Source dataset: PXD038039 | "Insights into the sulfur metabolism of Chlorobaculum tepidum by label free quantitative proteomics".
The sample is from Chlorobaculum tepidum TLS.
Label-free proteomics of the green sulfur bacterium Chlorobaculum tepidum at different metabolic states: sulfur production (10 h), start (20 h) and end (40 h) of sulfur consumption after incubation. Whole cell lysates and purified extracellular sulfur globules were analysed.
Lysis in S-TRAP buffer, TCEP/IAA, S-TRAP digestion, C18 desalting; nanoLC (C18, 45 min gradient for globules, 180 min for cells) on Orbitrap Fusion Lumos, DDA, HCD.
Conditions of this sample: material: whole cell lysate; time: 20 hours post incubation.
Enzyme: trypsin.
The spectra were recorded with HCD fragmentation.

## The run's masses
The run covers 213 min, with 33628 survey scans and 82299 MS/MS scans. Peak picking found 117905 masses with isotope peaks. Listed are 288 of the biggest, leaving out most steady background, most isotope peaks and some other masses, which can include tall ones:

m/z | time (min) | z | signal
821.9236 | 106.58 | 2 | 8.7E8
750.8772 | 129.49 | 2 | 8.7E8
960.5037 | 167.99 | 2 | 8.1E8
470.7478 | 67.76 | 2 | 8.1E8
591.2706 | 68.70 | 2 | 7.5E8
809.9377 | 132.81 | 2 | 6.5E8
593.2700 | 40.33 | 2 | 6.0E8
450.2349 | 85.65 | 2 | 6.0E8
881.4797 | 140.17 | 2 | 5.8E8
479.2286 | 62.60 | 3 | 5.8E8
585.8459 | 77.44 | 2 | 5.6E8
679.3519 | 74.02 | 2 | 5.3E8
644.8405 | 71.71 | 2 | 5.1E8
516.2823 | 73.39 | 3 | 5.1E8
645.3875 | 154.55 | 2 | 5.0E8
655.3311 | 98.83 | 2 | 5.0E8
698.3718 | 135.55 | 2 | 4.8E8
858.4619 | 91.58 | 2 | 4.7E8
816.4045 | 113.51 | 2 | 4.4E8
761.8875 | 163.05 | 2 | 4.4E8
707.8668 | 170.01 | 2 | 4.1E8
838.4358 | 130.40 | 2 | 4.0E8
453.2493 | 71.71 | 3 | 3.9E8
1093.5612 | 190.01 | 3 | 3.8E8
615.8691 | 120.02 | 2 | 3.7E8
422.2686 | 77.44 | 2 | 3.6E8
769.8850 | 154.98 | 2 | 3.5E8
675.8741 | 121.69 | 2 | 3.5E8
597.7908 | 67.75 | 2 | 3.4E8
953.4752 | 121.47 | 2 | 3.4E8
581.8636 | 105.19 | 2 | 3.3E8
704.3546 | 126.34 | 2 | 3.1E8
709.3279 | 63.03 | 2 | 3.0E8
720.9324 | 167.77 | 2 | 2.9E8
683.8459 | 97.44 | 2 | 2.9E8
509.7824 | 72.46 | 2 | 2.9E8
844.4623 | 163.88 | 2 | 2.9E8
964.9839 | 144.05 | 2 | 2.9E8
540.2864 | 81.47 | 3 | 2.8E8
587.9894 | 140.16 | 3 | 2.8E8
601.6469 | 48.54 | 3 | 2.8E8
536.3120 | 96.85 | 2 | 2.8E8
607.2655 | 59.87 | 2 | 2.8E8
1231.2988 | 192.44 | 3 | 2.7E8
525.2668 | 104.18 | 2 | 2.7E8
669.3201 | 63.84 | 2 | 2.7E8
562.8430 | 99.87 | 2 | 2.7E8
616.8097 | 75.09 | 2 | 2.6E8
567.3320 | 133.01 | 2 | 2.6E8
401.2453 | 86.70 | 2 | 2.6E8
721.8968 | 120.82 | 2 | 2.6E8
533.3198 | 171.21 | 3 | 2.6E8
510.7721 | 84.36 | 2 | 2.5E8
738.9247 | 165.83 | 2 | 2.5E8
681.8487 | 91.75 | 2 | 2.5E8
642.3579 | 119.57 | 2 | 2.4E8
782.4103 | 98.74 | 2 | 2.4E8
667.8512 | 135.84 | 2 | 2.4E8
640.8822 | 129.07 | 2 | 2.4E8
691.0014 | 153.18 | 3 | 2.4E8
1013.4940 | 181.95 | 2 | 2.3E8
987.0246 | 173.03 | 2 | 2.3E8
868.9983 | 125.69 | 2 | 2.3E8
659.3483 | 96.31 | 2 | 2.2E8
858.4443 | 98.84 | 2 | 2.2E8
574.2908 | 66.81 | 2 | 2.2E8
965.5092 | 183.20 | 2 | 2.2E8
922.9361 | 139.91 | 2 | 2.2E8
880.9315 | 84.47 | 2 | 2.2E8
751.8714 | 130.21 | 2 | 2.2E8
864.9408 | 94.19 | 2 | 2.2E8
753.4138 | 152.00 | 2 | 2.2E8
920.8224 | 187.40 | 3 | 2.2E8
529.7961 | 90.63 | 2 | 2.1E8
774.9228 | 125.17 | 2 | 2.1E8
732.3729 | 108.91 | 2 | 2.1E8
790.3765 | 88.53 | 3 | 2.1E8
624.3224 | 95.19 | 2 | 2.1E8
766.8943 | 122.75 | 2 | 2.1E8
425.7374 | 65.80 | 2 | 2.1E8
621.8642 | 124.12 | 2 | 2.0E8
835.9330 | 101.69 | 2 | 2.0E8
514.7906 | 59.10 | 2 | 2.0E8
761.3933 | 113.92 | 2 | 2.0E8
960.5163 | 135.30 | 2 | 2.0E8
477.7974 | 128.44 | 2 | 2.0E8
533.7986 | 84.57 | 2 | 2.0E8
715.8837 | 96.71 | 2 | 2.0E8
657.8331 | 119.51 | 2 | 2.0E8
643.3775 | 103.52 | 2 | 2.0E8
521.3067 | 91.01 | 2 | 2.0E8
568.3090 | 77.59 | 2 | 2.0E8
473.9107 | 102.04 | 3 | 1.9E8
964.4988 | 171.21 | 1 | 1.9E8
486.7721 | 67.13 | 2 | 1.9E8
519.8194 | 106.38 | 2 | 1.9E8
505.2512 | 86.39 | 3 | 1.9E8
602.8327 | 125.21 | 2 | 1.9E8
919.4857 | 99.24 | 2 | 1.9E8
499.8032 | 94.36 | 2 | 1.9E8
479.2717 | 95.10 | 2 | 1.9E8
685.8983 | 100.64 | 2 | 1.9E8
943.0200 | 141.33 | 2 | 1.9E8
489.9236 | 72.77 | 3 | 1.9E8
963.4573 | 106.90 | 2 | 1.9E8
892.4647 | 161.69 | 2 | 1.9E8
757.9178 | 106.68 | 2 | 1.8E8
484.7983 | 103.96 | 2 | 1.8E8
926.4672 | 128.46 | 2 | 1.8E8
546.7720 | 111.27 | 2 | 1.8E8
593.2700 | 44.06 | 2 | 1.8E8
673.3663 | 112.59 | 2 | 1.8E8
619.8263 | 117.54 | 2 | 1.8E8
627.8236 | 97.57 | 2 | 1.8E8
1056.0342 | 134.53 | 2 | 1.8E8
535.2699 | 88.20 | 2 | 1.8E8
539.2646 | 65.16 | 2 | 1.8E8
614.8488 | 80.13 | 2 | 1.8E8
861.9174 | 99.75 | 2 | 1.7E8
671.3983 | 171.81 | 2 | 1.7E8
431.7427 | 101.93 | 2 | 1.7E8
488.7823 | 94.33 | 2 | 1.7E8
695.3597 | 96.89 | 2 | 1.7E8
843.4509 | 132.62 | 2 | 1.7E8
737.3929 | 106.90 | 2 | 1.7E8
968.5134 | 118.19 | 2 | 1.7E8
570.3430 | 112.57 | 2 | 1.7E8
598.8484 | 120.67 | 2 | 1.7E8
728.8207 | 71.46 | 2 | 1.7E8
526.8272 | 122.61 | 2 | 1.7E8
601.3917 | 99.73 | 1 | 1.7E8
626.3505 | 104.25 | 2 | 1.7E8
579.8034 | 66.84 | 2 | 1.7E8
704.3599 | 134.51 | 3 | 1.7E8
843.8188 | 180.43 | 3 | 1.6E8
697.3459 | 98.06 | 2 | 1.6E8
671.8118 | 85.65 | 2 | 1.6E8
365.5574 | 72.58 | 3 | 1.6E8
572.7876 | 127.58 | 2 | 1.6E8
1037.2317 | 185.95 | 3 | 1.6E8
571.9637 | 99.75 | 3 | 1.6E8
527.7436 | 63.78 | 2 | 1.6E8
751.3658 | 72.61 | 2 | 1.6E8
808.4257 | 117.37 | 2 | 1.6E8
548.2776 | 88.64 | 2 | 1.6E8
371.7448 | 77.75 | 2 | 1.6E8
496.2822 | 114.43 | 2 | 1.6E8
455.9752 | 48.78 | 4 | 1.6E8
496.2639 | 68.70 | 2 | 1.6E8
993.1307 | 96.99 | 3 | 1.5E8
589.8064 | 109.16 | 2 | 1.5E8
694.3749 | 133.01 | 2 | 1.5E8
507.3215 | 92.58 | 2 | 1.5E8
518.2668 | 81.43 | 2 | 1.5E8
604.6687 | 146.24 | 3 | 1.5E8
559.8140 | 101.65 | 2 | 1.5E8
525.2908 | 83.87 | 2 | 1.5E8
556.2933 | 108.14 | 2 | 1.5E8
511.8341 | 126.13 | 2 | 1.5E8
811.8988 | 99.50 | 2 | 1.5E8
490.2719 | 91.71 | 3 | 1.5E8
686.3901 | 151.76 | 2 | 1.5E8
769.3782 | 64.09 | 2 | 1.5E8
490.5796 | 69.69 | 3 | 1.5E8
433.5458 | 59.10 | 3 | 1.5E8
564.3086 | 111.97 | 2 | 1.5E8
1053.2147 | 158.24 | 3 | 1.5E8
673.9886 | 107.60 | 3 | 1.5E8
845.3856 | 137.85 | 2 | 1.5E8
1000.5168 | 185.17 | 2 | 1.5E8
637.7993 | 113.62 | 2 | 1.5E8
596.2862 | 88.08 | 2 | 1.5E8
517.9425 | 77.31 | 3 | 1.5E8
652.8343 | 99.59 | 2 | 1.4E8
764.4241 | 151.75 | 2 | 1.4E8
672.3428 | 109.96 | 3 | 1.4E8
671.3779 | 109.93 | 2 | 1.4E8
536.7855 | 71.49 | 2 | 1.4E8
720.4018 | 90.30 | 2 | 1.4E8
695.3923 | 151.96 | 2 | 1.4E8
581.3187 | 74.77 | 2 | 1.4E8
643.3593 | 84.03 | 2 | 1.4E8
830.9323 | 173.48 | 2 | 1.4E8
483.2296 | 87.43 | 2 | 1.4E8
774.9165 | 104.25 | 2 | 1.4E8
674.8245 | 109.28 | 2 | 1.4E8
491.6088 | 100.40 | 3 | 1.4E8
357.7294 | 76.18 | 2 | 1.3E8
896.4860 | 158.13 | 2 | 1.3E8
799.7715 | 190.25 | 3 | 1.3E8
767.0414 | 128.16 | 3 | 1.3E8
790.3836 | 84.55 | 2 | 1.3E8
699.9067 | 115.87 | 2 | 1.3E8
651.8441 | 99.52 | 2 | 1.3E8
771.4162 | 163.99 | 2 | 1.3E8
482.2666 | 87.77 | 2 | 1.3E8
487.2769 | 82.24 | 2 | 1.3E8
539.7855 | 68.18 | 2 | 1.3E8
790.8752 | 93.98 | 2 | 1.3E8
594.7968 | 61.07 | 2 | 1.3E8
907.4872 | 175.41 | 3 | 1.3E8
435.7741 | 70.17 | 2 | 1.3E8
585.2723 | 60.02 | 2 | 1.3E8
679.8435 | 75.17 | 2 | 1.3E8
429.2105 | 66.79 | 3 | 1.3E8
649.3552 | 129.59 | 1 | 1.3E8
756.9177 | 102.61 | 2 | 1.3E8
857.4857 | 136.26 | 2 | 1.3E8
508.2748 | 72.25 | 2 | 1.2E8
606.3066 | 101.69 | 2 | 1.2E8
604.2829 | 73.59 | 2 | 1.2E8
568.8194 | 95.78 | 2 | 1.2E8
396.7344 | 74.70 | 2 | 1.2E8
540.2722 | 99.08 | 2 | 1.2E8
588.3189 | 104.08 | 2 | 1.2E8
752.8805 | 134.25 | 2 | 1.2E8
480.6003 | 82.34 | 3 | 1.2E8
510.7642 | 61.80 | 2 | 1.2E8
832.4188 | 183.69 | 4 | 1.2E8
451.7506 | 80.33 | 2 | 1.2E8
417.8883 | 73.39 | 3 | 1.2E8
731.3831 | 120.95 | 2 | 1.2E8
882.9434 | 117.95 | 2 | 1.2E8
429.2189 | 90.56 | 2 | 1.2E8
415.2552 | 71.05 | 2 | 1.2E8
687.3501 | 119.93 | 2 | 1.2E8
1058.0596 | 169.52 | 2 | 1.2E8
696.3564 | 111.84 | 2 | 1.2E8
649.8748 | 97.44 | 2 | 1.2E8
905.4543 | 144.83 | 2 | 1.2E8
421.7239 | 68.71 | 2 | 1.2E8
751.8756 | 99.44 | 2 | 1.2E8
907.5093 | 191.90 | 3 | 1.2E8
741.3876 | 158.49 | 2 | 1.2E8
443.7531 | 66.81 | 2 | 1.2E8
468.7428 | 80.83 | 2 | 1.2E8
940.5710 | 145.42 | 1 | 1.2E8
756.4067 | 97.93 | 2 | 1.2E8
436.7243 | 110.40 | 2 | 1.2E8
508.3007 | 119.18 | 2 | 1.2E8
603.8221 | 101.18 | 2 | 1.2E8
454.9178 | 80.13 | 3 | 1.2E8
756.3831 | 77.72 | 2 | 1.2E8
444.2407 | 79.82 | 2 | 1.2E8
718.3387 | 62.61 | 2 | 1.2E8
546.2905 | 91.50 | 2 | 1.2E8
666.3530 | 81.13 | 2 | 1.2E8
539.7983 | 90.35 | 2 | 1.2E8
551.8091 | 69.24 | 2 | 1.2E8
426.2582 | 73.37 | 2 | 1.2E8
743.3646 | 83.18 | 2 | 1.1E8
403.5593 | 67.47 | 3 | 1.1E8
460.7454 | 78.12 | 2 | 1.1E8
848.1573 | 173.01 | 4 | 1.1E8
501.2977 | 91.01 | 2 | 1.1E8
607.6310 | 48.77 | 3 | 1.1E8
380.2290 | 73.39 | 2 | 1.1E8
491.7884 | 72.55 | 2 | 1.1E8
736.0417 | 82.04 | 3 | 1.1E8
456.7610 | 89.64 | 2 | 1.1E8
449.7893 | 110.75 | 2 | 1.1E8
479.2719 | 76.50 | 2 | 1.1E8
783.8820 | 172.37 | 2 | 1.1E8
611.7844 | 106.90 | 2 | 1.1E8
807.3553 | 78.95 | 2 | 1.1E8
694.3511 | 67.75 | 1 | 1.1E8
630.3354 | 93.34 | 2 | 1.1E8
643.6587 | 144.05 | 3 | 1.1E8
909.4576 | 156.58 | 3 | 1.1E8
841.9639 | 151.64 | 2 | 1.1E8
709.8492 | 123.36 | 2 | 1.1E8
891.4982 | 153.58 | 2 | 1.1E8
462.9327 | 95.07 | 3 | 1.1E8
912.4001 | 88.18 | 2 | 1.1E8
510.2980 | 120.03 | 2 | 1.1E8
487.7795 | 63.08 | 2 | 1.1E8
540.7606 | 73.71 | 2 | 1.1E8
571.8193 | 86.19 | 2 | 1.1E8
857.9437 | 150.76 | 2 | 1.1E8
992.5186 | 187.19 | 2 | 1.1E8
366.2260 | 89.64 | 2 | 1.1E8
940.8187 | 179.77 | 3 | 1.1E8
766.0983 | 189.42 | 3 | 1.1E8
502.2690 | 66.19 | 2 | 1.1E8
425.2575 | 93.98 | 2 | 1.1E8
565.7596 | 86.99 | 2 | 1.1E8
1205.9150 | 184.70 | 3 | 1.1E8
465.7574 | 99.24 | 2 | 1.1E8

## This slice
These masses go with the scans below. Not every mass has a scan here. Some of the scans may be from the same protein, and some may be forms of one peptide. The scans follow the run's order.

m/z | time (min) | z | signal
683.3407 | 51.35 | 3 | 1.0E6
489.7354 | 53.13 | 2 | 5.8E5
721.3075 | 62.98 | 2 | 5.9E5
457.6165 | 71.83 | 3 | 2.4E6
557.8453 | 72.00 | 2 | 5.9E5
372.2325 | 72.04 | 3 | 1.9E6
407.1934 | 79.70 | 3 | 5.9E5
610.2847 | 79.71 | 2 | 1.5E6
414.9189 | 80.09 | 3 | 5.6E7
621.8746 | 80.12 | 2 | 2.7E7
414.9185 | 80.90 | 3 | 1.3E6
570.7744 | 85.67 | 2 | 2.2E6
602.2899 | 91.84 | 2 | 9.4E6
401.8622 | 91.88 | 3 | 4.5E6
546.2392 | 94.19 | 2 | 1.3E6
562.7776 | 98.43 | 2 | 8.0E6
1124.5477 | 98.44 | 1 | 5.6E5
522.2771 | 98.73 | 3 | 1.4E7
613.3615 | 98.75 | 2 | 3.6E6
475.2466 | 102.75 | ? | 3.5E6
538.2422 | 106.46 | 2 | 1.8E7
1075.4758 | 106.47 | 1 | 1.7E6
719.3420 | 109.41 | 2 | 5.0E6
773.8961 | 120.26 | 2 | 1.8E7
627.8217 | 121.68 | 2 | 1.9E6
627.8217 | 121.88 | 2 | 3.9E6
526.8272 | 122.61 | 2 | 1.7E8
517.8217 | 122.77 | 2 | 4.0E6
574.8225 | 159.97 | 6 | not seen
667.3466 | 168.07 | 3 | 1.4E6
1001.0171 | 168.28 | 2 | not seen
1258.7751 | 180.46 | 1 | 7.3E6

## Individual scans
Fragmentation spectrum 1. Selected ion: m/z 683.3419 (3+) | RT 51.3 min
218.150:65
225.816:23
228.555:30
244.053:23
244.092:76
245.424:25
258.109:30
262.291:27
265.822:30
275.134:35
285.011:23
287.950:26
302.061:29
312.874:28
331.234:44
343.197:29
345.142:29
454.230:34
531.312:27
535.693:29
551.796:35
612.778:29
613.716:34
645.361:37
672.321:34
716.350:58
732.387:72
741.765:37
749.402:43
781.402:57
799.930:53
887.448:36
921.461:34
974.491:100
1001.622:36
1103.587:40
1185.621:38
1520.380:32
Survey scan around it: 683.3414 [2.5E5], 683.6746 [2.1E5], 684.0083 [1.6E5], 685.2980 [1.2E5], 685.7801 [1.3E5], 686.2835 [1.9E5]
Proposed peptide: AADQTLQAM[Oxidation]KNQSNAELAK 99%
From: Outer membrane protein OmpH (ompH, Q8KFR8)
Identified fragments:
y9: 974.491
y7: 732.387
y2: 218.150
y13-NH3++: 716.350
y14++: 781.402
y3: 331.234
y14-CH4SO++: 749.402
y11-CH4SO: 1185.621
y6: 645.361
y16-NH3++: 887.448
y10++: 551.796
b3: 258.109
internal DQT: 345.142
internal QTL: 343.197
y5: 531.312

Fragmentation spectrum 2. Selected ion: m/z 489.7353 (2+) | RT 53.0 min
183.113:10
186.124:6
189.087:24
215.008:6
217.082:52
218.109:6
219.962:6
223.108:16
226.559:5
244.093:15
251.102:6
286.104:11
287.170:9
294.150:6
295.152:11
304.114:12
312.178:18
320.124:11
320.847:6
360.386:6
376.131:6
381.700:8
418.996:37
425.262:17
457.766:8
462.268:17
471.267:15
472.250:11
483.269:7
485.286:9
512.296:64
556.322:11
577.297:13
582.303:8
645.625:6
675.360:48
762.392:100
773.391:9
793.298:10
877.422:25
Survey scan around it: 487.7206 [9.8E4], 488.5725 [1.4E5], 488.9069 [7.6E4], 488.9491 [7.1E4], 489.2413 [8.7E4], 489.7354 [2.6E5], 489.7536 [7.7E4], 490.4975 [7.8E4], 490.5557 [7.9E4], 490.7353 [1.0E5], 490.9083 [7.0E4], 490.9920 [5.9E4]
Proposed peptide: TDSYSLHR 99%
From: CRISPR-associated protein, CT1974 family (CT1974, Q8KB24)
Identified fragments:
y6: 762.392
y4: 512.296
b2: 217.082
y5: 675.360
y7: 877.422
a2: 189.087
y2: 312.178
y3: 425.262
internal SY-CO: 223.108
b3: 304.114
b3-H2O: 286.104
y2-NH3: 295.152
y6++: 381.700
internal SY: 251.102

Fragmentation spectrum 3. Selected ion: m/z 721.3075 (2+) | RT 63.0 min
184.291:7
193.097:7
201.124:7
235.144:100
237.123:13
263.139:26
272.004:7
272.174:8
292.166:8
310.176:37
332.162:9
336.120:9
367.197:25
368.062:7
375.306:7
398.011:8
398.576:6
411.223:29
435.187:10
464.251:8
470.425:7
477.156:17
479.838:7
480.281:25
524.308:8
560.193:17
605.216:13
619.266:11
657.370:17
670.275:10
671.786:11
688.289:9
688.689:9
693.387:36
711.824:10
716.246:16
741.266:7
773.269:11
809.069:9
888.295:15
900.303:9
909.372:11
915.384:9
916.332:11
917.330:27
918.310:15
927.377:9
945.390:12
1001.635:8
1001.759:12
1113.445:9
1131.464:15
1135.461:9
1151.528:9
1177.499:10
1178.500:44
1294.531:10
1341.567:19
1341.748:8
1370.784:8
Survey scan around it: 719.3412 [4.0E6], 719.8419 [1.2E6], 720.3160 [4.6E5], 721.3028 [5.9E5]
Proposed peptide: VYGDEQSDITYK plus an aluminium ion in place of three protons (+23.958 Da), site not determined 90%
From: Outer membrane protein OmpH (ompH, Q8KFR8)
Identified fragments:
a2: 235.144
y2: 310.176
y3: 411.223
b2: 263.139
b6: 716.246
b8: 918.310
b4: 435.187
b8-H2O: 900.303
internal YGD: 336.120
a3: 292.166
y4: 524.308

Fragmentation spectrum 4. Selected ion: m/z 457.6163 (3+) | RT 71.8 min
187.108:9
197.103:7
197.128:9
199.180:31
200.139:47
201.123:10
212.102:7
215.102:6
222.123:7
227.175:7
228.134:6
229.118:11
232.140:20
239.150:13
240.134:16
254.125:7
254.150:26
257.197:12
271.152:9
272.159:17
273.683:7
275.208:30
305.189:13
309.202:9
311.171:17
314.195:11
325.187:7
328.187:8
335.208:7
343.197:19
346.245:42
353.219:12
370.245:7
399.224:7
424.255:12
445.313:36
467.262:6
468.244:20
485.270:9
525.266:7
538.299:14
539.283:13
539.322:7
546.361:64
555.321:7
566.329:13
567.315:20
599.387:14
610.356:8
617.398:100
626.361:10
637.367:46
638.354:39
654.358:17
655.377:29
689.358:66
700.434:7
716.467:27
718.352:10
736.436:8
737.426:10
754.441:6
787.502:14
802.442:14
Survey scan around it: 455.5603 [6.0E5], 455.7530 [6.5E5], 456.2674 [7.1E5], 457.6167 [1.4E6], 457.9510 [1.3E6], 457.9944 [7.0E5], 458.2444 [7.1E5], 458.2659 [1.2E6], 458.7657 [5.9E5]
Proposed peptide: QKIDVAVATVAKK 99%
From: Outer membrane protein OmpH (ompH, Q8KFR8)
Identified fragments:
y6: 617.398
y5: 546.361
internal AK: 200.139
b6-H2O: 637.367
y3: 346.245
b6-NH3: 638.354
y4: 445.313
y2: 275.208
b6: 655.377
y7: 716.467
internal VAT-H2O: 254.150
b4-NH3: 468.244
b5-NH3: 567.315
internal AVAT: 343.197
internal VAT: 272.159
b2-NH3: 240.134
y8: 787.502
y6-H2O: 599.387
b2-H2O: 239.150
b5-H2O: 566.329
b3-NH3: 353.219
y2-H2O: 257.197
internal ID: 229.118
internal TV: 201.123
b7-NH3: 737.426
y6++: 309.202
internal DV-CO: 187.108
b4: 485.270
internal IDV: 328.187
b7-H2O: 736.436
y5++: 273.683
b3: 370.245
internal IDVA: 399.224
b4-H2O: 467.262
b7: 754.441
internal DV: 215.102

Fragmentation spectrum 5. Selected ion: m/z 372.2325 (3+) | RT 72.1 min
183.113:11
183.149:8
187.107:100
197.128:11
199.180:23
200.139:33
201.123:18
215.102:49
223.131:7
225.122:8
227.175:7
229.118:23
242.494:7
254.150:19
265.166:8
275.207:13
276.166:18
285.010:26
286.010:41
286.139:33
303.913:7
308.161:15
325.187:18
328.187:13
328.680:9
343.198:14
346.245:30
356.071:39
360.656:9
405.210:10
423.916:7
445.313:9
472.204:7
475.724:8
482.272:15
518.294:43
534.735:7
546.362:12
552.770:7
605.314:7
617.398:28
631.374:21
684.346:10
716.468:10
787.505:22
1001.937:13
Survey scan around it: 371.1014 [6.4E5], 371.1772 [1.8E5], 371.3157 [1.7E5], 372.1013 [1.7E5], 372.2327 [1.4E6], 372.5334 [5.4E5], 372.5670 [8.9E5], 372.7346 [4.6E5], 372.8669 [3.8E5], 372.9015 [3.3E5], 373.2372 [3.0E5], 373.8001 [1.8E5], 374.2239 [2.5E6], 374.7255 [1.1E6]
Against scan 4, the neutral mass is about 256.15 Da lighter. Recurring here: that scan's y2, y3, y4, y5, y6, y7 and y8. Shifted by that mass: scan 4's b4 to 229.118 (b2 here).
Proposed peptide: IDVAVATVAKK 99%
From: Outer membrane protein OmpH (ompH, Q8KFR8)
Identified fragments:
internal DVA: 286.139
y3: 346.245
y6: 617.398
b2: 229.118
y8: 787.505
a2: 201.123
internal AVAT: 343.198
b3: 328.187
y2: 275.207
y5: 546.362
y7: 716.468
y4: 445.313

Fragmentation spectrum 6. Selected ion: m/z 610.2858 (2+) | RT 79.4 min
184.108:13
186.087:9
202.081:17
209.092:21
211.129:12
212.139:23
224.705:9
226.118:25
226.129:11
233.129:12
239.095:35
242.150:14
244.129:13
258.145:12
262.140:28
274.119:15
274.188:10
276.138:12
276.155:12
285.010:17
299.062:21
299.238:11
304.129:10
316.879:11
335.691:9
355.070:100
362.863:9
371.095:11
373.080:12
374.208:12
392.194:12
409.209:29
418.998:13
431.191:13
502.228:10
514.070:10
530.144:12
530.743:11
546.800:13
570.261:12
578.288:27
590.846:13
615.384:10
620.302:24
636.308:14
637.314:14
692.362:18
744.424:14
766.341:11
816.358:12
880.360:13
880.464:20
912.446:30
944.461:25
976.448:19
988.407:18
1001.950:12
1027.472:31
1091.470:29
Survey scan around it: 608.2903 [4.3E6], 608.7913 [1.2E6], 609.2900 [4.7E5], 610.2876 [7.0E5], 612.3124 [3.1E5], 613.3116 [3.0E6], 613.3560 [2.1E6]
Proposed peptide: KDGYSM[Oxidation]IFDK 90%
From: Outer membrane protein OmpH (ompH, Q8KFR8)
Identified fragments:
y9-CH4SO: 1027.472
y8-CH4SO: 912.446
y9: 1091.470
y3: 409.209
y2: 262.140
p-CH4SO++: 578.288
b2-H2O: 226.118
y8: 976.448
y6-CH4SO: 692.362
b2: 244.129

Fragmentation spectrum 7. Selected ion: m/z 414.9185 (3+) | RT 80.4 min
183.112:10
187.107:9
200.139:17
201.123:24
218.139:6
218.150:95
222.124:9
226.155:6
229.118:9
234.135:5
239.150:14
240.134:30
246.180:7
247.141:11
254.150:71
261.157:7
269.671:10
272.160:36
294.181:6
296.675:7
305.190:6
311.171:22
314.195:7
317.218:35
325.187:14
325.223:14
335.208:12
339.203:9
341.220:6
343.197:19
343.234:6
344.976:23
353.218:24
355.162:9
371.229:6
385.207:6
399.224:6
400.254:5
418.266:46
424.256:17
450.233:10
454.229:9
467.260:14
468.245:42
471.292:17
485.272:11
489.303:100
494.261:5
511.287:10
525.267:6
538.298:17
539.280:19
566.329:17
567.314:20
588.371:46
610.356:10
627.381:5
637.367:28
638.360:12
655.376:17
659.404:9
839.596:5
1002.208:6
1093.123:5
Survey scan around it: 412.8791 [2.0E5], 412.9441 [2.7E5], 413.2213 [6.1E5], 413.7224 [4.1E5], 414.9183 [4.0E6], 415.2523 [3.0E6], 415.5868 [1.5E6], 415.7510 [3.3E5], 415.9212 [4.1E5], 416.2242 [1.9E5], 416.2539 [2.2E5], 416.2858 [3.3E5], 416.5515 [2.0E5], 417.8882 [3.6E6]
Against scan 4, this peptide measures about 128.09 Da lighter. Recurring here: that scan's b4 and b6. Moved by the same mass: that scan's y3 to 218.150 (y2 here), y4 to 317.218 (y3 here), y5 to 418.266 (y4 here), y6 to 489.303 (y5 here), y7 to 588.371 (y6 here).
Proposed peptide: QKIDVAVATVAK 99%
From: Outer membrane protein OmpH (ompH, Q8KFR8)
Identified fragments:
y5: 489.303
y2: 218.150
internal VAT-H2O: 254.150
y6: 588.371
y4: 418.266
b4-NH3: 468.245
internal VAT: 272.160
y3: 317.218
b2-NH3: 240.134
b6-H2O: 637.367
y2-NH3: 201.123
b3-NH3: 353.218
b5-NH3: 567.314
internal AVAT: 343.197
y5-H2O: 471.292
y2-H2O: 200.139
b5-H2O: 566.329
b6: 655.376
b4-H2O: 467.260
b2-H2O: 239.150
b4: 485.272
y7: 659.404
internal ID: 229.118
y8-NH3++: 371.229
internal VAVA: 341.220
internal IDVA: 399.224
internal DVAV: 385.207
y4-H2O: 400.254
a6: 627.381
b4-H2O++: 234.135

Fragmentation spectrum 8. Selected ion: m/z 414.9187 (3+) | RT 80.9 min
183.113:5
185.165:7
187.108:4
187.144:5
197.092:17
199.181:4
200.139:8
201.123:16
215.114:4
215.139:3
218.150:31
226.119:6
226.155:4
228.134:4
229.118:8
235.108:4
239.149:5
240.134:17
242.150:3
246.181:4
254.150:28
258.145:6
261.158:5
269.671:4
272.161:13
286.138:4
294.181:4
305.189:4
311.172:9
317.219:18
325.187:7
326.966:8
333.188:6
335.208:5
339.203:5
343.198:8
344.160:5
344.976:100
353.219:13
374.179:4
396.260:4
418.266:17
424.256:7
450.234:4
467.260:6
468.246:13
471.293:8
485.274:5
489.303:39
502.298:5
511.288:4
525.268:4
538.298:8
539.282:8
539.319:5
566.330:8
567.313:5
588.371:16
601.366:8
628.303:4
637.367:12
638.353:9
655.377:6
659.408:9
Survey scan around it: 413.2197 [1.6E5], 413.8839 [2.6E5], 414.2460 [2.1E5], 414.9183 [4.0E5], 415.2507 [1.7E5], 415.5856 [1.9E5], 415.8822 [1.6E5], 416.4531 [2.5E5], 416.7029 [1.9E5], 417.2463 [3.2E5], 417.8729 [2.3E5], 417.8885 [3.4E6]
Same precursor as scan 7. Shared peaks include scan 7's b4, b6, y2, y3, y4, y5, y6 and y7.
Proposed peptide: QKIDVAVATVAK 99%
From: Outer membrane protein OmpH (ompH, Q8KFR8)
Identified fragments:
y5: 489.303
y2: 218.150
internal VAT-H2O: 254.150
y3: 317.219
b2-NH3: 240.134
y4: 418.266
y2-NH3: 201.123
y6: 588.371
b3-NH3: 353.219
b4-NH3: 468.246
internal VAT: 272.161
b6-H2O: 637.367
b6-NH3: 638.353
y7: 659.408
internal ID: 229.118
b5-H2O: 566.330
y5-H2O: 471.293
y2-H2O: 200.139
internal AVAT: 343.198
b4-H2O: 467.260
b6: 655.377
b5-NH3: 567.313
b4: 485.274
b2-H2O: 239.149
internal DVA: 286.138
internal AVA: 242.150

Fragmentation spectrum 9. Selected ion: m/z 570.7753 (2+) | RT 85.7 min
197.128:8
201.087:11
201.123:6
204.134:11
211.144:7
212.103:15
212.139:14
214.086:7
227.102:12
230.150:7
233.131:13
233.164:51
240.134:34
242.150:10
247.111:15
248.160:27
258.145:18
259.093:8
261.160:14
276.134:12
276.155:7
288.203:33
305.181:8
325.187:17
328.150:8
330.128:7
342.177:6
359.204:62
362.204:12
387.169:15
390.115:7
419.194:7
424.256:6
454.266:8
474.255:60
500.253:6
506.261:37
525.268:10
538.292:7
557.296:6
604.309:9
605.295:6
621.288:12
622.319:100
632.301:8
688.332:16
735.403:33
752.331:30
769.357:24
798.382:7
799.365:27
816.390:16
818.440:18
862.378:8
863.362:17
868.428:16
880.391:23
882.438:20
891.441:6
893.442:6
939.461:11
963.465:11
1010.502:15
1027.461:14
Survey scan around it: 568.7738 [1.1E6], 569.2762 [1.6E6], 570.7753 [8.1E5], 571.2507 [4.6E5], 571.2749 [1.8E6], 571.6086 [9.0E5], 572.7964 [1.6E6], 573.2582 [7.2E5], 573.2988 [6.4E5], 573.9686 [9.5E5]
Proposed peptide: IFQMM[Oxidation]PETK 65%; IFQM[Oxidation]MPETK 35%
From: Outer membrane protein OmpH (ompH, Q8KFR8)
Identified fragments for the first candidate:
y4: 474.255
a2: 233.164
y6: 752.331
y2: 248.160
y7: 880.391
y7-NH3: 863.362
y6-CH4SO: 688.332
y7-CH4SO: 816.390
y8: 1027.461
b2: 261.160
y5: 621.288
y8-CH4SO: 963.465
internal PET: 328.150
y7-H2O: 862.378
y2-H2O: 230.150
y5-CH4SO: 557.296
Another precursor seems to contribute: AAVAEEMAAVHDNDLR (3+), giving b3 242.150, y2 288.203, y5 632.301, y6 769.357, y7 868.428, y8 939.461, y9 1010.502

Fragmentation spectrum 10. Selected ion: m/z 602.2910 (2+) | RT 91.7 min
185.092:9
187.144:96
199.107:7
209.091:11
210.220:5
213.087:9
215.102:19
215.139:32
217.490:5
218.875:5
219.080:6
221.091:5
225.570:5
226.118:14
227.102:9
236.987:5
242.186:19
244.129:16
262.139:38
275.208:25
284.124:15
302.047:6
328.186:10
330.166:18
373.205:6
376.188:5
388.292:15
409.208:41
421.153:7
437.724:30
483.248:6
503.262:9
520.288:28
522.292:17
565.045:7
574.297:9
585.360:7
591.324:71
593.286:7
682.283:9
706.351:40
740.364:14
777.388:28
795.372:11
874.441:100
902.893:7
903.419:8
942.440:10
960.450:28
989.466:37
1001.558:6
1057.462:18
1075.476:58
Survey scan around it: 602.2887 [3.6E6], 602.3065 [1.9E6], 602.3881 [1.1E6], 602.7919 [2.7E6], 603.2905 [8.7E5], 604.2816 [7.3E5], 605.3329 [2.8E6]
Against scan 6, this peptide measures about 15.99 Da lighter. Recurring here: that scan's b2, y2 and y3. Moved by the same mass: scan 6's y8 to 960.450, y9 to 1075.476.
Proposed peptide: KDGYSMIFDK 99%
From: Outer membrane protein OmpH (ompH, Q8KFR8)
Identified fragments:
y9: 1075.476
y3: 409.208
y2: 262.139
y8: 960.450
b9: 1057.462
y4: 522.292
b2: 244.129
b3-NH3: 284.124
y6: 740.364
b2-H2O: 226.118
b7: 795.372
b8: 942.440
b2-NH3: 227.102
b6: 682.283
y7: 903.419
p-H2O++: 593.286
internal IFD: 376.188
Another precursor seems to contribute: TLDPADAPTFR (2+), giving b2 215.139, b3 330.166, y4 520.288, y5 591.324, y6 706.351, y7 777.388, y8 874.441, y9 989.466

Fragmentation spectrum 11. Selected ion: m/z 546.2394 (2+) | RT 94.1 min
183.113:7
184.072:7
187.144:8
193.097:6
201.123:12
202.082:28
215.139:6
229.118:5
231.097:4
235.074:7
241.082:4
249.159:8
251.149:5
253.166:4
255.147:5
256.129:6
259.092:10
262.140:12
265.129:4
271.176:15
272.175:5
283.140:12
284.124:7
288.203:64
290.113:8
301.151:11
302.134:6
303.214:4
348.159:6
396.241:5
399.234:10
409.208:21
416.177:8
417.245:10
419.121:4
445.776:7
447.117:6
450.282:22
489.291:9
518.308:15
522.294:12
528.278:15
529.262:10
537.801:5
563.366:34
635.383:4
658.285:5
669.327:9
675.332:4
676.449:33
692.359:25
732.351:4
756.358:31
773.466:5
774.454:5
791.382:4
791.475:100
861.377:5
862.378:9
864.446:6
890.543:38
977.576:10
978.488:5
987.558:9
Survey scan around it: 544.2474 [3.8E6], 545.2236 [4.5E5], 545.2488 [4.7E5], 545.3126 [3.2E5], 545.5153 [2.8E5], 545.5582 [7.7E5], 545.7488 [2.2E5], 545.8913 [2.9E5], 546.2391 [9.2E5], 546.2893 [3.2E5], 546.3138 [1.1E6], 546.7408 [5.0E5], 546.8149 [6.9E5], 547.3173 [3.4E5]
Relative to scan 10, this peptide measures about 112.10 Da lighter. Shared peaks include scan 10's y2, y3 and y4.
Proposed peptide: DGYSM[Oxidation]IFDK 90%
From: Outer membrane protein OmpH (ompH, Q8KFR8)
Identified fragments:
y6: 756.358
y6-CH4SO: 692.359
y3: 409.208
y2: 262.140
y4: 522.294
y5: 669.327
Another precursor seems to contribute: NSVDIIFKR (2+), giving b2 202.082, b3 301.151, y2 303.214, b4 416.177, y3 450.282, b5 529.262, y4 563.366, y5 676.449, y6 791.475, y7 890.543, y8 977.576

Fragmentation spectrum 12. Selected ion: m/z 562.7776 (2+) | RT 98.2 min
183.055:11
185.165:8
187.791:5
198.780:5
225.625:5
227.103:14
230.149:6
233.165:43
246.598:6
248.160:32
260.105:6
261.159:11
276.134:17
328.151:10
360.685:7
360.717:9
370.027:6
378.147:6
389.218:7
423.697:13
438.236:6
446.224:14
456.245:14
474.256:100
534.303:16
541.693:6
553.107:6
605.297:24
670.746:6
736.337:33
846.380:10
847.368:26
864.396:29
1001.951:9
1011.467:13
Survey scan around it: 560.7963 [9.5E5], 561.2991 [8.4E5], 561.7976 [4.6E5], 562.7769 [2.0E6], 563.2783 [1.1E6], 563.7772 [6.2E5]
Proposed peptide: IFQMMPETK 99%
From: Outer membrane protein OmpH (ompH, Q8KFR8)
Identified fragments:
y4: 474.256
a2: 233.165
y6: 736.337
y2: 248.160
y7: 864.396
y7-NH3: 847.368
y5: 605.297
internal FQ: 276.134
internal PE: 227.103
y4-H2O: 456.245
y7-H2O++: 423.697
y8: 1011.467
b2: 261.159
y7-H2O: 846.380
internal PET: 328.151
b3: 389.218
internal QM: 260.105
y2-H2O: 230.149

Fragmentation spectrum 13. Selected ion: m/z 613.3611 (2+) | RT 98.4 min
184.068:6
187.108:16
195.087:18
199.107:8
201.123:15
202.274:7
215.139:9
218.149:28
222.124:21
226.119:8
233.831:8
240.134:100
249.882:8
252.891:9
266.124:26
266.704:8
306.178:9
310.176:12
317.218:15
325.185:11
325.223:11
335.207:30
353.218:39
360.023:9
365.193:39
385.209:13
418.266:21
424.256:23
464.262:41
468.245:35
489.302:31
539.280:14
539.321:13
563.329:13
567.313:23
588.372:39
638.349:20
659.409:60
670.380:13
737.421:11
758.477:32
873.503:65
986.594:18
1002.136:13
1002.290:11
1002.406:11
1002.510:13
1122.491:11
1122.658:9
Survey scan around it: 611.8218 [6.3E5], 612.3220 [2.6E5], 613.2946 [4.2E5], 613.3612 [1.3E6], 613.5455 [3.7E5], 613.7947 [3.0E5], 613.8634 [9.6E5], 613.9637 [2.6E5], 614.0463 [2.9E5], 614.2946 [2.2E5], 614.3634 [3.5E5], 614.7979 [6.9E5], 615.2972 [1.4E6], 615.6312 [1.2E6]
Against scan 7, the neutral mass is about 17.03 Da lighter. The peaks in common include scan 7's y2, y3, y4, y5, y6 and y7. Shifted by that mass: that scan's b4 to 468.245, b6 to 638.349.
Proposed peptide: [Gln->pyro-Glu]-QKIDVAVATVAK 99%
From: Outer membrane protein OmpH (ompH, Q8KFR8)
Identified fragments:
b2: 240.134
y9: 873.503
y7: 659.409
y6: 588.372
b3: 353.218
b4: 468.245
y8: 758.477
y5: 489.302
b3-H2O: 335.207
y2: 218.149
b5: 567.313
b2-H2O: 222.124
y4: 418.266
b6: 638.349
y10: 986.594
y2-NH3: 201.123
y3: 317.218
a5: 539.321
internal DVAV: 385.209
b7: 737.421
a3: 325.223
Another precursor seems to contribute: GHAVVVTDVGQHQM[Oxidation]WTSQYYK (4+), giving b2 195.087, b3 266.124, y2 310.176, b4 365.193, b5 464.262, b6 563.329, y8 1122.491

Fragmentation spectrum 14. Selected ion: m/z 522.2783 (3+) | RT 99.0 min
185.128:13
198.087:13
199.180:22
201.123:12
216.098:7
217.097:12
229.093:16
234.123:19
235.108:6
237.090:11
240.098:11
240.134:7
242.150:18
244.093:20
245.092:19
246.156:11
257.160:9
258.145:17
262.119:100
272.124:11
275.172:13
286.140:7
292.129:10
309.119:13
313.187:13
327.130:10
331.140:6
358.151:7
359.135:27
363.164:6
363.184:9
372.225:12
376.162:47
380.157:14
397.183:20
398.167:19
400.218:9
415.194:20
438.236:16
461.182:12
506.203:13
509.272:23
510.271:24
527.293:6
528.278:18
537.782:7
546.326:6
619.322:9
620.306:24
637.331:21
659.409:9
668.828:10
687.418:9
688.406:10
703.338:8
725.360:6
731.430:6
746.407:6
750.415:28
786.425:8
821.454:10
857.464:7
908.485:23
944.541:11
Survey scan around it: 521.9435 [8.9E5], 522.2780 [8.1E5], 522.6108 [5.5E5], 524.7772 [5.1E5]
Proposed peptide: QQSALQSAIQAYQK isolated at M+1 99%
From: Outer membrane protein OmpH (ompH, Q8KFR8)
Identified fragments:
y6: 750.415
y5-NH3: 620.306
b5-H2O: 510.271
y4: 509.272
y8: 908.485
y5: 637.331
b4: 415.194
b4-H2O: 397.183
b4-NH3: 398.167
b5: 528.278
y2-NH3: 258.145
y3: 438.236
y2: 275.172
internal ALQ: 313.187
b2-NH3: 240.098
b3-NH3: 327.130
y7: 821.454
y2-H2O: 257.160
internal QSAL: 400.218
internal QAY: 363.164
b7-H2O: 725.360

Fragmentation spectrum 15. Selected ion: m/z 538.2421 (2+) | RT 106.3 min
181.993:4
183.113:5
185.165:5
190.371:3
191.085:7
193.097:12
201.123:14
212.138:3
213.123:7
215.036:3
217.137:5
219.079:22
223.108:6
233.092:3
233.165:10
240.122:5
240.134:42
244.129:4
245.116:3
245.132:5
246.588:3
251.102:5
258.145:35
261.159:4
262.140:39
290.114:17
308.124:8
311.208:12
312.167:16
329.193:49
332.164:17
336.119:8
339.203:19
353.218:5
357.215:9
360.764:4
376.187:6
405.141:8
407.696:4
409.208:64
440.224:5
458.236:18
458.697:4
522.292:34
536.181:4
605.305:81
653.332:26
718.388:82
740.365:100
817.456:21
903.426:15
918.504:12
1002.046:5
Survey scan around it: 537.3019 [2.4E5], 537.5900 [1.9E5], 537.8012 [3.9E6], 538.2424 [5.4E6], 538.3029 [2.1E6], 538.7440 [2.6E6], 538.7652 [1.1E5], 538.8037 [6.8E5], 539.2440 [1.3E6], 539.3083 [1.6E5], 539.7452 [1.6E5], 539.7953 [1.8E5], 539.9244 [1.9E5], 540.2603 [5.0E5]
Against scan 11, the neutral mass is about 15.99 Da lighter. Shared peaks include scan 11's y2, y3 and y4. Moved by the same mass: that scan's y5 to 653.332, y6 to 740.365.
Proposed peptide: DGYSMIFDK 99%
From: Outer membrane protein OmpH (ompH, Q8KFR8)
Identified fragments:
y6: 740.365
y3: 409.208
y2: 262.140
y4: 522.292
y5: 653.332
internal SMI: 332.164
y7: 903.426
b3: 336.119
a3: 308.124
b4-H2O: 405.141
internal IFD: 376.187
b5-H2O: 536.181
y2-H2O: 244.129
y2-NH3: 245.116
Another precursor seems to contribute: GVTVIFEPGR (2+), giving b3 258.145, y3 329.193, b4 357.215, y4 458.236, y5 605.305, y6 718.388, y7 817.456, y8 918.504

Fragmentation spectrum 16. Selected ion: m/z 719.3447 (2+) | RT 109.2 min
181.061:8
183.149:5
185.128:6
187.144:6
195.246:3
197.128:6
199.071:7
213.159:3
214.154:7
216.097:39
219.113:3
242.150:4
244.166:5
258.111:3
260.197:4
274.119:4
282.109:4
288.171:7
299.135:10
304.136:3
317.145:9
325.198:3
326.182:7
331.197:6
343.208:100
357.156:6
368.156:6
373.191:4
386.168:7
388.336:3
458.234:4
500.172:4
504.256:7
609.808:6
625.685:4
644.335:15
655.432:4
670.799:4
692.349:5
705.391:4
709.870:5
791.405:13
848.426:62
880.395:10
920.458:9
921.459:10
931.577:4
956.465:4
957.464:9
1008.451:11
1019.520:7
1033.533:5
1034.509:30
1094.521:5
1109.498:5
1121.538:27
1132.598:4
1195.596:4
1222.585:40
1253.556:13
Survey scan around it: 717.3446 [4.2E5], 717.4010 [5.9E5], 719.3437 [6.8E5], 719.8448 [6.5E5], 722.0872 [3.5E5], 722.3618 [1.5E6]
Proposed peptide: SQTSWGFSVDPAR 99%
From: CRISPR-associated protein, CT1974 family (CT1974, Q8KB24)
Identified fragments:
y3: 343.208
y8: 848.426
y11: 1222.585
b2: 216.097
y9: 1034.509
y10: 1121.538
y6: 644.335
y7: 791.405
b3-H2O: 299.135
b3: 317.145
b4-H2O: 386.168
y3-NH3: 326.182
b2-NH3: 199.071
y4: 458.234
internal SW: 274.119
y3-H2O: 325.198
Another precursor seems to contribute: GM[Oxidation]TLDQAFNISPK (2+), giving y2 244.166, y3 331.197, y6 705.391, y9 1019.520, y10 1132.598

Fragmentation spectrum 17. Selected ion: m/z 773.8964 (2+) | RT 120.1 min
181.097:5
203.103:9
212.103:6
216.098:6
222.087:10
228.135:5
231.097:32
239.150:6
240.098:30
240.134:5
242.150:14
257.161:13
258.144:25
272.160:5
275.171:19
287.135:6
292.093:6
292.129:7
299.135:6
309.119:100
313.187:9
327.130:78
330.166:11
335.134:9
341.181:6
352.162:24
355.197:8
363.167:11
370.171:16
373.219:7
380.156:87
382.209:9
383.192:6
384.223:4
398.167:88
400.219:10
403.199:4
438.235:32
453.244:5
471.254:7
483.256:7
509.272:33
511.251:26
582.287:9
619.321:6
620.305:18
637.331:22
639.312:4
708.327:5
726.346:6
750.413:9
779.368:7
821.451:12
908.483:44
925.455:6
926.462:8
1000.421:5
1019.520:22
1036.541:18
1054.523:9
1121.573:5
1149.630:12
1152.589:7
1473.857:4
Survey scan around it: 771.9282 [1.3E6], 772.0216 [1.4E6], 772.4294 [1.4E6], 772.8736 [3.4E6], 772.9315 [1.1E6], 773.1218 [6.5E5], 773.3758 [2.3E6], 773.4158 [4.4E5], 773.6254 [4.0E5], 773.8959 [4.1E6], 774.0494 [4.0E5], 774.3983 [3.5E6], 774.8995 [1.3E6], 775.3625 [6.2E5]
Proposed peptide: [Gln->pyro-Glu]-QQSALQSAIQAYQK 99%
From: Outer membrane protein OmpH (ompH, Q8KFR8)
Identified fragments:
b3-H2O: 309.119
b4: 398.167
b4-H2O: 380.156
b3: 327.130
y8: 908.483
y4: 509.272
y3: 438.235
b2: 240.098
b5: 511.251
y2-NH3: 258.144
y5: 637.331
y9-NH3: 1019.520
y2: 275.171
y9: 1036.541
y5-NH3: 620.305
a4: 370.171
internal LQ: 242.150
y2-H2O: 257.161
y7: 821.451
y10: 1149.630
internal QAY: 363.167
internal QSAL: 400.219
b2-H2O: 222.087
y6: 750.413
internal ALQ: 313.187
b8-H2O: 779.368
internal YQ: 292.129
a5: 483.256
b7: 726.346
a3: 299.135
internal QS: 216.098
internal QSA: 287.135
a2: 212.103
b7-H2O: 708.327
internal SAL: 272.160
internal AIQA: 384.223
b6: 639.312

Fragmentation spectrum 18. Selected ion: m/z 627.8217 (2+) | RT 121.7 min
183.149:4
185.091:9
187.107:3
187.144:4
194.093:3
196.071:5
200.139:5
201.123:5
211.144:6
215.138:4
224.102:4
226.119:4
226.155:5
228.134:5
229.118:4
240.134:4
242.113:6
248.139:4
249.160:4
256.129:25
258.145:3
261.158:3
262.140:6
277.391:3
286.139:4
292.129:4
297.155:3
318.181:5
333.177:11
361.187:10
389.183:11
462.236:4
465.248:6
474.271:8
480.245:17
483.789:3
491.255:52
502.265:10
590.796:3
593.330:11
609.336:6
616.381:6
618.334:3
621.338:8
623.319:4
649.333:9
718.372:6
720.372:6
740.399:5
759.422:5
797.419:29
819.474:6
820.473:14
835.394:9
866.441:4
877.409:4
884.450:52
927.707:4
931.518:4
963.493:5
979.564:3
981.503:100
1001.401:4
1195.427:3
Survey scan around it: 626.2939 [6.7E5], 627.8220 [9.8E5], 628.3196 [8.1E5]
Proposed peptide: SSVPSGFLFADK 99%
From: CRISPR-associated protein, CT1974 family (CT1974, Q8KB24)
Identified fragments:
y9: 981.503
y8: 884.450
y9++: 491.255
y7: 797.419
b3-H2O: 256.129
y4: 480.245
y5: 593.330
internal PSGF: 389.183
y3: 333.177
internal PSGFL: 502.265
internal PS: 185.091
internal PSGFLF: 649.333
internal PSG: 242.113
y2: 262.140
internal GFLF: 465.248
y6: 740.399
internal GFL: 318.181
y9-H2O: 963.493
internal SGF: 292.129
y8-H2O: 866.441
internal PSG-H2O: 224.102
y4-H2O: 462.236
internal FL: 261.158
internal SV: 187.107

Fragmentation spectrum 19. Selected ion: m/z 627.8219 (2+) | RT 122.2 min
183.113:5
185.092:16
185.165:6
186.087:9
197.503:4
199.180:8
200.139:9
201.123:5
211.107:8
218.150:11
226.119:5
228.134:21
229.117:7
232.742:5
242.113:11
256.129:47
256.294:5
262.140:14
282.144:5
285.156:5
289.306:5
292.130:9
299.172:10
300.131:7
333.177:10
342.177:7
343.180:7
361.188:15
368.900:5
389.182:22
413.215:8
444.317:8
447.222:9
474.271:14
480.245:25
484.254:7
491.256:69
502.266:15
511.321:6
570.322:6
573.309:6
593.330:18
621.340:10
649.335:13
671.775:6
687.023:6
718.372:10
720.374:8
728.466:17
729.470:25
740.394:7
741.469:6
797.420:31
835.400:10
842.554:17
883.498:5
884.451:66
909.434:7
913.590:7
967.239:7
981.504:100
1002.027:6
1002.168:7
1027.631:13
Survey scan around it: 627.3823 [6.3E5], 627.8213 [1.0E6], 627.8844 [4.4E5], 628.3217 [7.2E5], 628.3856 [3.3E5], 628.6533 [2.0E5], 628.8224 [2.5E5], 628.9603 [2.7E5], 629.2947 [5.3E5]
Same precursor as scan 18. The peaks in common include scan 18's y3, y4, y5, y6, y7, y8, y9 and y9++.
Proposed peptide: SSVPSGFLFADK 99%
From: CRISPR-associated protein, CT1974 family (CT1974, Q8KB24)
Identified fragments:
y9: 981.504
y9++: 491.256
y8: 884.451
b3-H2O: 256.129
y7: 797.420
y4: 480.245
internal PSGF: 389.182
y5: 593.330
internal PS: 185.092
internal PSGFL: 502.266
y2: 262.140
internal PSGFLF: 649.335
internal PSG: 242.113
y3: 333.177
internal SGF: 292.130
internal LFAD: 447.222
y6: 740.394
Another precursor seems to contribute: INNALGQVLLAK (2+), giving y2 218.150, b2 228.134, b3 342.177, b4 413.215, y4 444.317, y7 728.466

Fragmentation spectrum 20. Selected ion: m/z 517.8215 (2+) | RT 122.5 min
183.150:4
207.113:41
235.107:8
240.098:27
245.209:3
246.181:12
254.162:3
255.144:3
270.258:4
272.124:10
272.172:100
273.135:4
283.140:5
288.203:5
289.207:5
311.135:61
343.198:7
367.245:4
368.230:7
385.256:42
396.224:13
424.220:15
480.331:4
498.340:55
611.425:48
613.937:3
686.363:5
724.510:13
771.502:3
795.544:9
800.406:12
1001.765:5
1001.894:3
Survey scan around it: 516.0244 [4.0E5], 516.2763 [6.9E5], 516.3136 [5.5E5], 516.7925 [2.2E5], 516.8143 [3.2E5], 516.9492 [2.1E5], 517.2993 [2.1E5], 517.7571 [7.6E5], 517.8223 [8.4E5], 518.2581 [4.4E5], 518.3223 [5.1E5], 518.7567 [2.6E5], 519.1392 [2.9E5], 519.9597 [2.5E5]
Proposed peptide: [Glu->pyro-Glu]-EQALIIPIR 75%
From: Outer membrane protein OmpH (ompH, Q8KFR8), if the peptide is right
Identified fragments:
b3: 311.135
y4: 498.340
y5: 611.425
y3: 385.256
b2: 240.098
b4: 424.220
a4: 396.224
y6: 724.510
y7: 795.544
y3-NH3: 368.230
a3: 283.140
y2: 288.203
y3-H2O: 367.245
y4-H2O: 480.331

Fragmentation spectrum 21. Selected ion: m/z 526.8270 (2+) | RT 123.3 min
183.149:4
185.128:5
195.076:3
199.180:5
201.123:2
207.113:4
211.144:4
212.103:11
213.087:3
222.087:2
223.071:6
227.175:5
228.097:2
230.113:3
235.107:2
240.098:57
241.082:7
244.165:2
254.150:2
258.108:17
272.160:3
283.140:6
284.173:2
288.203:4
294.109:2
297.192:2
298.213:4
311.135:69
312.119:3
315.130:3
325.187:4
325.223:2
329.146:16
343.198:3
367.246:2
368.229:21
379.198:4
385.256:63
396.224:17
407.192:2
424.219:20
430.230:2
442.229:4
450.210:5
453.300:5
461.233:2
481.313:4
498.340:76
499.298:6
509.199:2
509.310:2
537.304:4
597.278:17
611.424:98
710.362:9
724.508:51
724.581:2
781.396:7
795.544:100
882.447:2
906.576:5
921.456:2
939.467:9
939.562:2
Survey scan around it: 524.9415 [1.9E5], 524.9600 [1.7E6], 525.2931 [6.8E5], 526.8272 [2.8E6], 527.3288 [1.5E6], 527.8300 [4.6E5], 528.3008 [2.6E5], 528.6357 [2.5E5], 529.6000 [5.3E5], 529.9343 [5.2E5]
Proposed peptide: EQALIIPIR 99%
From: Outer membrane protein OmpH (ompH, Q8KFR8)
Identified fragments:
y7: 795.544
y5: 611.424
y4: 498.340
b3-H2O: 311.135
y3: 385.256
b2-H2O: 240.098
y6: 724.508
y3-NH3: 368.229
b4-H2O: 424.219
b2: 258.108
b3: 329.146
b2-NH3: 241.082
internal LI-CO: 199.180
internal LI: 227.175
internal AL: 185.128
y8-NH3: 906.576
internal IP: 211.144
b5-H2O: 537.304
internal ALI: 298.213
y2: 288.203
y4-NH3: 481.313
internal IP-CO: 183.149
b4: 442.229
a2: 230.113
b3-NH3: 312.119
y3-H2O: 367.246

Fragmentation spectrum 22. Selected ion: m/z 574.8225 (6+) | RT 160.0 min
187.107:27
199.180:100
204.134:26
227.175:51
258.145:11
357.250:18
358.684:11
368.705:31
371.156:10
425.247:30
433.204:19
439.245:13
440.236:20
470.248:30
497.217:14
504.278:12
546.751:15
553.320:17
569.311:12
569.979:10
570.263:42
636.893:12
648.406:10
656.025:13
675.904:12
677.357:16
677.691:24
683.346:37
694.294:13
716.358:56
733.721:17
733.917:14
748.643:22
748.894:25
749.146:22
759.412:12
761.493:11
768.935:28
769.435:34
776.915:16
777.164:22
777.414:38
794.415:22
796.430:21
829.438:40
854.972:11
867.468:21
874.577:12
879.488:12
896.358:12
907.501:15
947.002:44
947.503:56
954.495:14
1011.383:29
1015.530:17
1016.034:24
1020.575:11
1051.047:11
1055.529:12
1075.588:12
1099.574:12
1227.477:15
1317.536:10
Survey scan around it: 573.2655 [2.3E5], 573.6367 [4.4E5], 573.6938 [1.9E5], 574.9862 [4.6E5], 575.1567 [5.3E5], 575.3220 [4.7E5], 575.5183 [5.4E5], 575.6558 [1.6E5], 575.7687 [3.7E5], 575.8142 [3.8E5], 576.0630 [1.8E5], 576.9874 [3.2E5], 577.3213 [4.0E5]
Proposed peptide: ILILSDRPPLQPAHGELVSRPVPEEFLQHR 90%
From: CRISPR-associated protein, CT1974 family (CT1974, Q8KB24)
Identified fragments:
a2: 199.180
y16++ M+1: 947.503
b2: 227.175
y16++: 947.002
y6: 829.438
y17++ M+1: 1016.034
y17+++ M+1: 677.691
y3: 440.236
y17++: 1015.530
y4: 553.320
y17+++: 677.357
y19++: 1099.574
y8: 1055.529
y18++: 1051.047
Another precursor seems to contribute: SVDGFFHYEDFSALLHNDGK (4+), giving b2 187.107, y2 204.134, y4 433.204, y5 570.263, y6 683.346, y7 796.430, y8 867.468, y9 954.495

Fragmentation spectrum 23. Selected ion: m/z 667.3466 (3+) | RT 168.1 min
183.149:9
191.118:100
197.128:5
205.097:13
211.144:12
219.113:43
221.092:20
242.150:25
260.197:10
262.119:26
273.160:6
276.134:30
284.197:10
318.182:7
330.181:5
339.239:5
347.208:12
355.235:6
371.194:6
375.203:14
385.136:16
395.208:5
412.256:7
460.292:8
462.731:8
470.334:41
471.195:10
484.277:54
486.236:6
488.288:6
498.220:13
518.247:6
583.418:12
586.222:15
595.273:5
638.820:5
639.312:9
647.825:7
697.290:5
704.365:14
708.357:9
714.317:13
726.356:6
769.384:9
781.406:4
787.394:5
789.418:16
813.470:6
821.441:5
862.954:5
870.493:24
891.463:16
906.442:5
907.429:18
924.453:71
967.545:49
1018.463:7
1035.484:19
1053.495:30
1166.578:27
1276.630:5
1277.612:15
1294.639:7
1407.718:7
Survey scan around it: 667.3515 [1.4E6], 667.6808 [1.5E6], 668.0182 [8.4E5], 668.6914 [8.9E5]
Proposed peptide: AFGFGLLQIEPLKDNSNH 99%
From: CRISPR-associated protein, CT1974 family (CT1974, Q8KB24)
Identified fragments:
a2: 191.118
y8: 924.453
internal LQIE: 484.277
b2: 219.113
y9: 1053.495
b3: 276.134
y10: 1166.578
internal GFG: 262.119
internal LQ: 242.150
y9-H2O: 1035.484
y8-NH3: 907.429
y14++: 789.418
y16++: 891.463
y5: 586.222
y11-NH3: 1277.612
y12++: 704.365
internal GFGL: 375.203
internal FG: 205.097
y6: 714.317
internal PL: 211.144
internal GLL: 284.197
y4: 471.195
y11-NH3++: 639.312
internal PL-CO: 183.149
y8++: 462.731
internal FGL: 318.182
internal GLLQ: 412.256
y12: 1407.718
y11++: 647.825
y11: 1294.639
internal LLQ: 355.235
y9-H2O++: 518.247
internal QIE: 371.194
y15++: 862.954
y8-H2O: 906.442
internal PLK: 339.239
y6-NH3: 697.290
y11-H2O: 1276.630
y11-H2O++: 638.820

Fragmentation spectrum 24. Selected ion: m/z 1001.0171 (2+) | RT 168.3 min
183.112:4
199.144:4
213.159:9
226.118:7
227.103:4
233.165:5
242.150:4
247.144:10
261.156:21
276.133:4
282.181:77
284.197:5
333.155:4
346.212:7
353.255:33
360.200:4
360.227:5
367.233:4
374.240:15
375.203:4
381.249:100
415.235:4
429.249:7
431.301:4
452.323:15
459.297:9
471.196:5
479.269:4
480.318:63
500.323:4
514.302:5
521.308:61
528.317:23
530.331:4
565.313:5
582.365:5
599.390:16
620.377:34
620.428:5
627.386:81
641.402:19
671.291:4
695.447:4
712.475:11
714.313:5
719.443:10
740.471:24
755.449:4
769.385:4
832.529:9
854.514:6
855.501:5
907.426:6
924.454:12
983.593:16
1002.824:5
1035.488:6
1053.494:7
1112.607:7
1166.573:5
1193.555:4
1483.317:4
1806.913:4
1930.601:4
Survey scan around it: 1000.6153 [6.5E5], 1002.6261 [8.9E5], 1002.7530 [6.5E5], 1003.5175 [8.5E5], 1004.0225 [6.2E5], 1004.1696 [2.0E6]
Proposed peptide: AFGFGLLQIEPLKDNSNH isolated at M+1 80%
From: CRISPR-associated protein, CT1974 family (CT1974, Q8KB24), if the peptide is right
Identified fragments:
y8: 924.454
y9: 1053.494
y8-NH3: 907.426
y9-H2O: 1035.488
y4: 471.196
y6: 714.313
y10: 1166.573
b3: 276.133

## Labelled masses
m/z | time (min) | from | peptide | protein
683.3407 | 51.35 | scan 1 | AADQTLQAM[Oxidation]KNQSNAELAK | ompH
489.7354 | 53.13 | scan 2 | TDSYSLHR | CRISPR-associated protein, CT1974 family (Q8KB24)
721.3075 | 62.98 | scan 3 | VYGDEQSDITYK with an aluminium ion in place of three protons (+23.958 Da); the site is not settled | ompH
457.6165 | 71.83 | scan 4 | QKIDVAVATVAKK | ompH
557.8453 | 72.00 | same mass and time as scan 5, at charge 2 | IDVAVATVAKK | ompH
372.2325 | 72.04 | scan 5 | IDVAVATVAKK | ompH
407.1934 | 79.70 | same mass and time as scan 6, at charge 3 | KDGYSM[Oxidation]IFDK | ompH
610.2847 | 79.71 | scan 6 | KDGYSM[Oxidation]IFDK | ompH
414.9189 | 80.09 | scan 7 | QKIDVAVATVAK | ompH
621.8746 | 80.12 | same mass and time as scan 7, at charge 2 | QKIDVAVATVAK | ompH
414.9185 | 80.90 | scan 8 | QKIDVAVATVAK | ompH
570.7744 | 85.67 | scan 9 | IFQMM[Oxidation]PETK (site uncertain) | ompH
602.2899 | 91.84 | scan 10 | KDGYSMIFDK | ompH
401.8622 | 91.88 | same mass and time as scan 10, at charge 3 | KDGYSMIFDK | ompH
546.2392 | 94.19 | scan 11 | DGYSM[Oxidation]IFDK | ompH
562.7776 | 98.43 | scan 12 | IFQMMPETK | ompH
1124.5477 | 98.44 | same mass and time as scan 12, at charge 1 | IFQMMPETK | ompH
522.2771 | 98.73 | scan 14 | QQSALQSAIQAYQK isolated at M+1 | ompH
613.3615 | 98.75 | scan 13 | [Gln->pyro-Glu]-QKIDVAVATVAK | ompH
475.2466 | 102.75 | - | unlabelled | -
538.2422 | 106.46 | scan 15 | DGYSMIFDK | ompH
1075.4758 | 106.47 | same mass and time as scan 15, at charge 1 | DGYSMIFDK | ompH
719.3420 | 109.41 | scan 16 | SQTSWGFSVDPAR | CRISPR-associated protein, CT1974 family (Q8KB24)
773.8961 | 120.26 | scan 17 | [Gln->pyro-Glu]-QQSALQSAIQAYQK | ompH
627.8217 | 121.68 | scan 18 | SSVPSGFLFADK | CRISPR-associated protein, CT1974 family (Q8KB24)
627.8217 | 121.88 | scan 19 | SSVPSGFLFADK | CRISPR-associated protein, CT1974 family (Q8KB24)
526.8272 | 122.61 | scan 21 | EQALIIPIR | ompH
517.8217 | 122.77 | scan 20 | [Glu->pyro-Glu]-EQALIIPIR (uncertain) | ompH, if the peptide is right
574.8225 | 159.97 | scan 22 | ILILSDRPPLQPAHGELVSRPVPEEFLQHR | CRISPR-associated protein, CT1974 family (Q8KB24)
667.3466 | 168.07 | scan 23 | AFGFGLLQIEPLKDNSNH | CRISPR-associated protein, CT1974 family (Q8KB24)
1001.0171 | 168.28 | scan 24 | AFGFGLLQIEPLKDNSNH isolated at M+1 (uncertain) | CRISPR-associated protein, CT1974 family (Q8KB24), if the peptide is right
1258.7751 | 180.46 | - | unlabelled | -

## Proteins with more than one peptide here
- Scans 1, 3, 4, 5, 6, 7, 8, 9, 10, 11, 12, 13, 14, 15, 17 and 21: 10 peptides of Outer membrane protein OmpH (ompH, Q8KFR8). These scans cover residues 55-96, 130-160 and 164-175 of its 183 residues. Scan 20 may belong here too.
- Scans 2, 16, 18, 19, 22 and 23: 5 peptides of CRISPR-associated protein, CT1974 family (CT1974, Q8KB24). These scans cover residues 19-26, 43-54, 63-92, 129-141 and 192-209 of its 209 residues. Scan 24 may belong here too.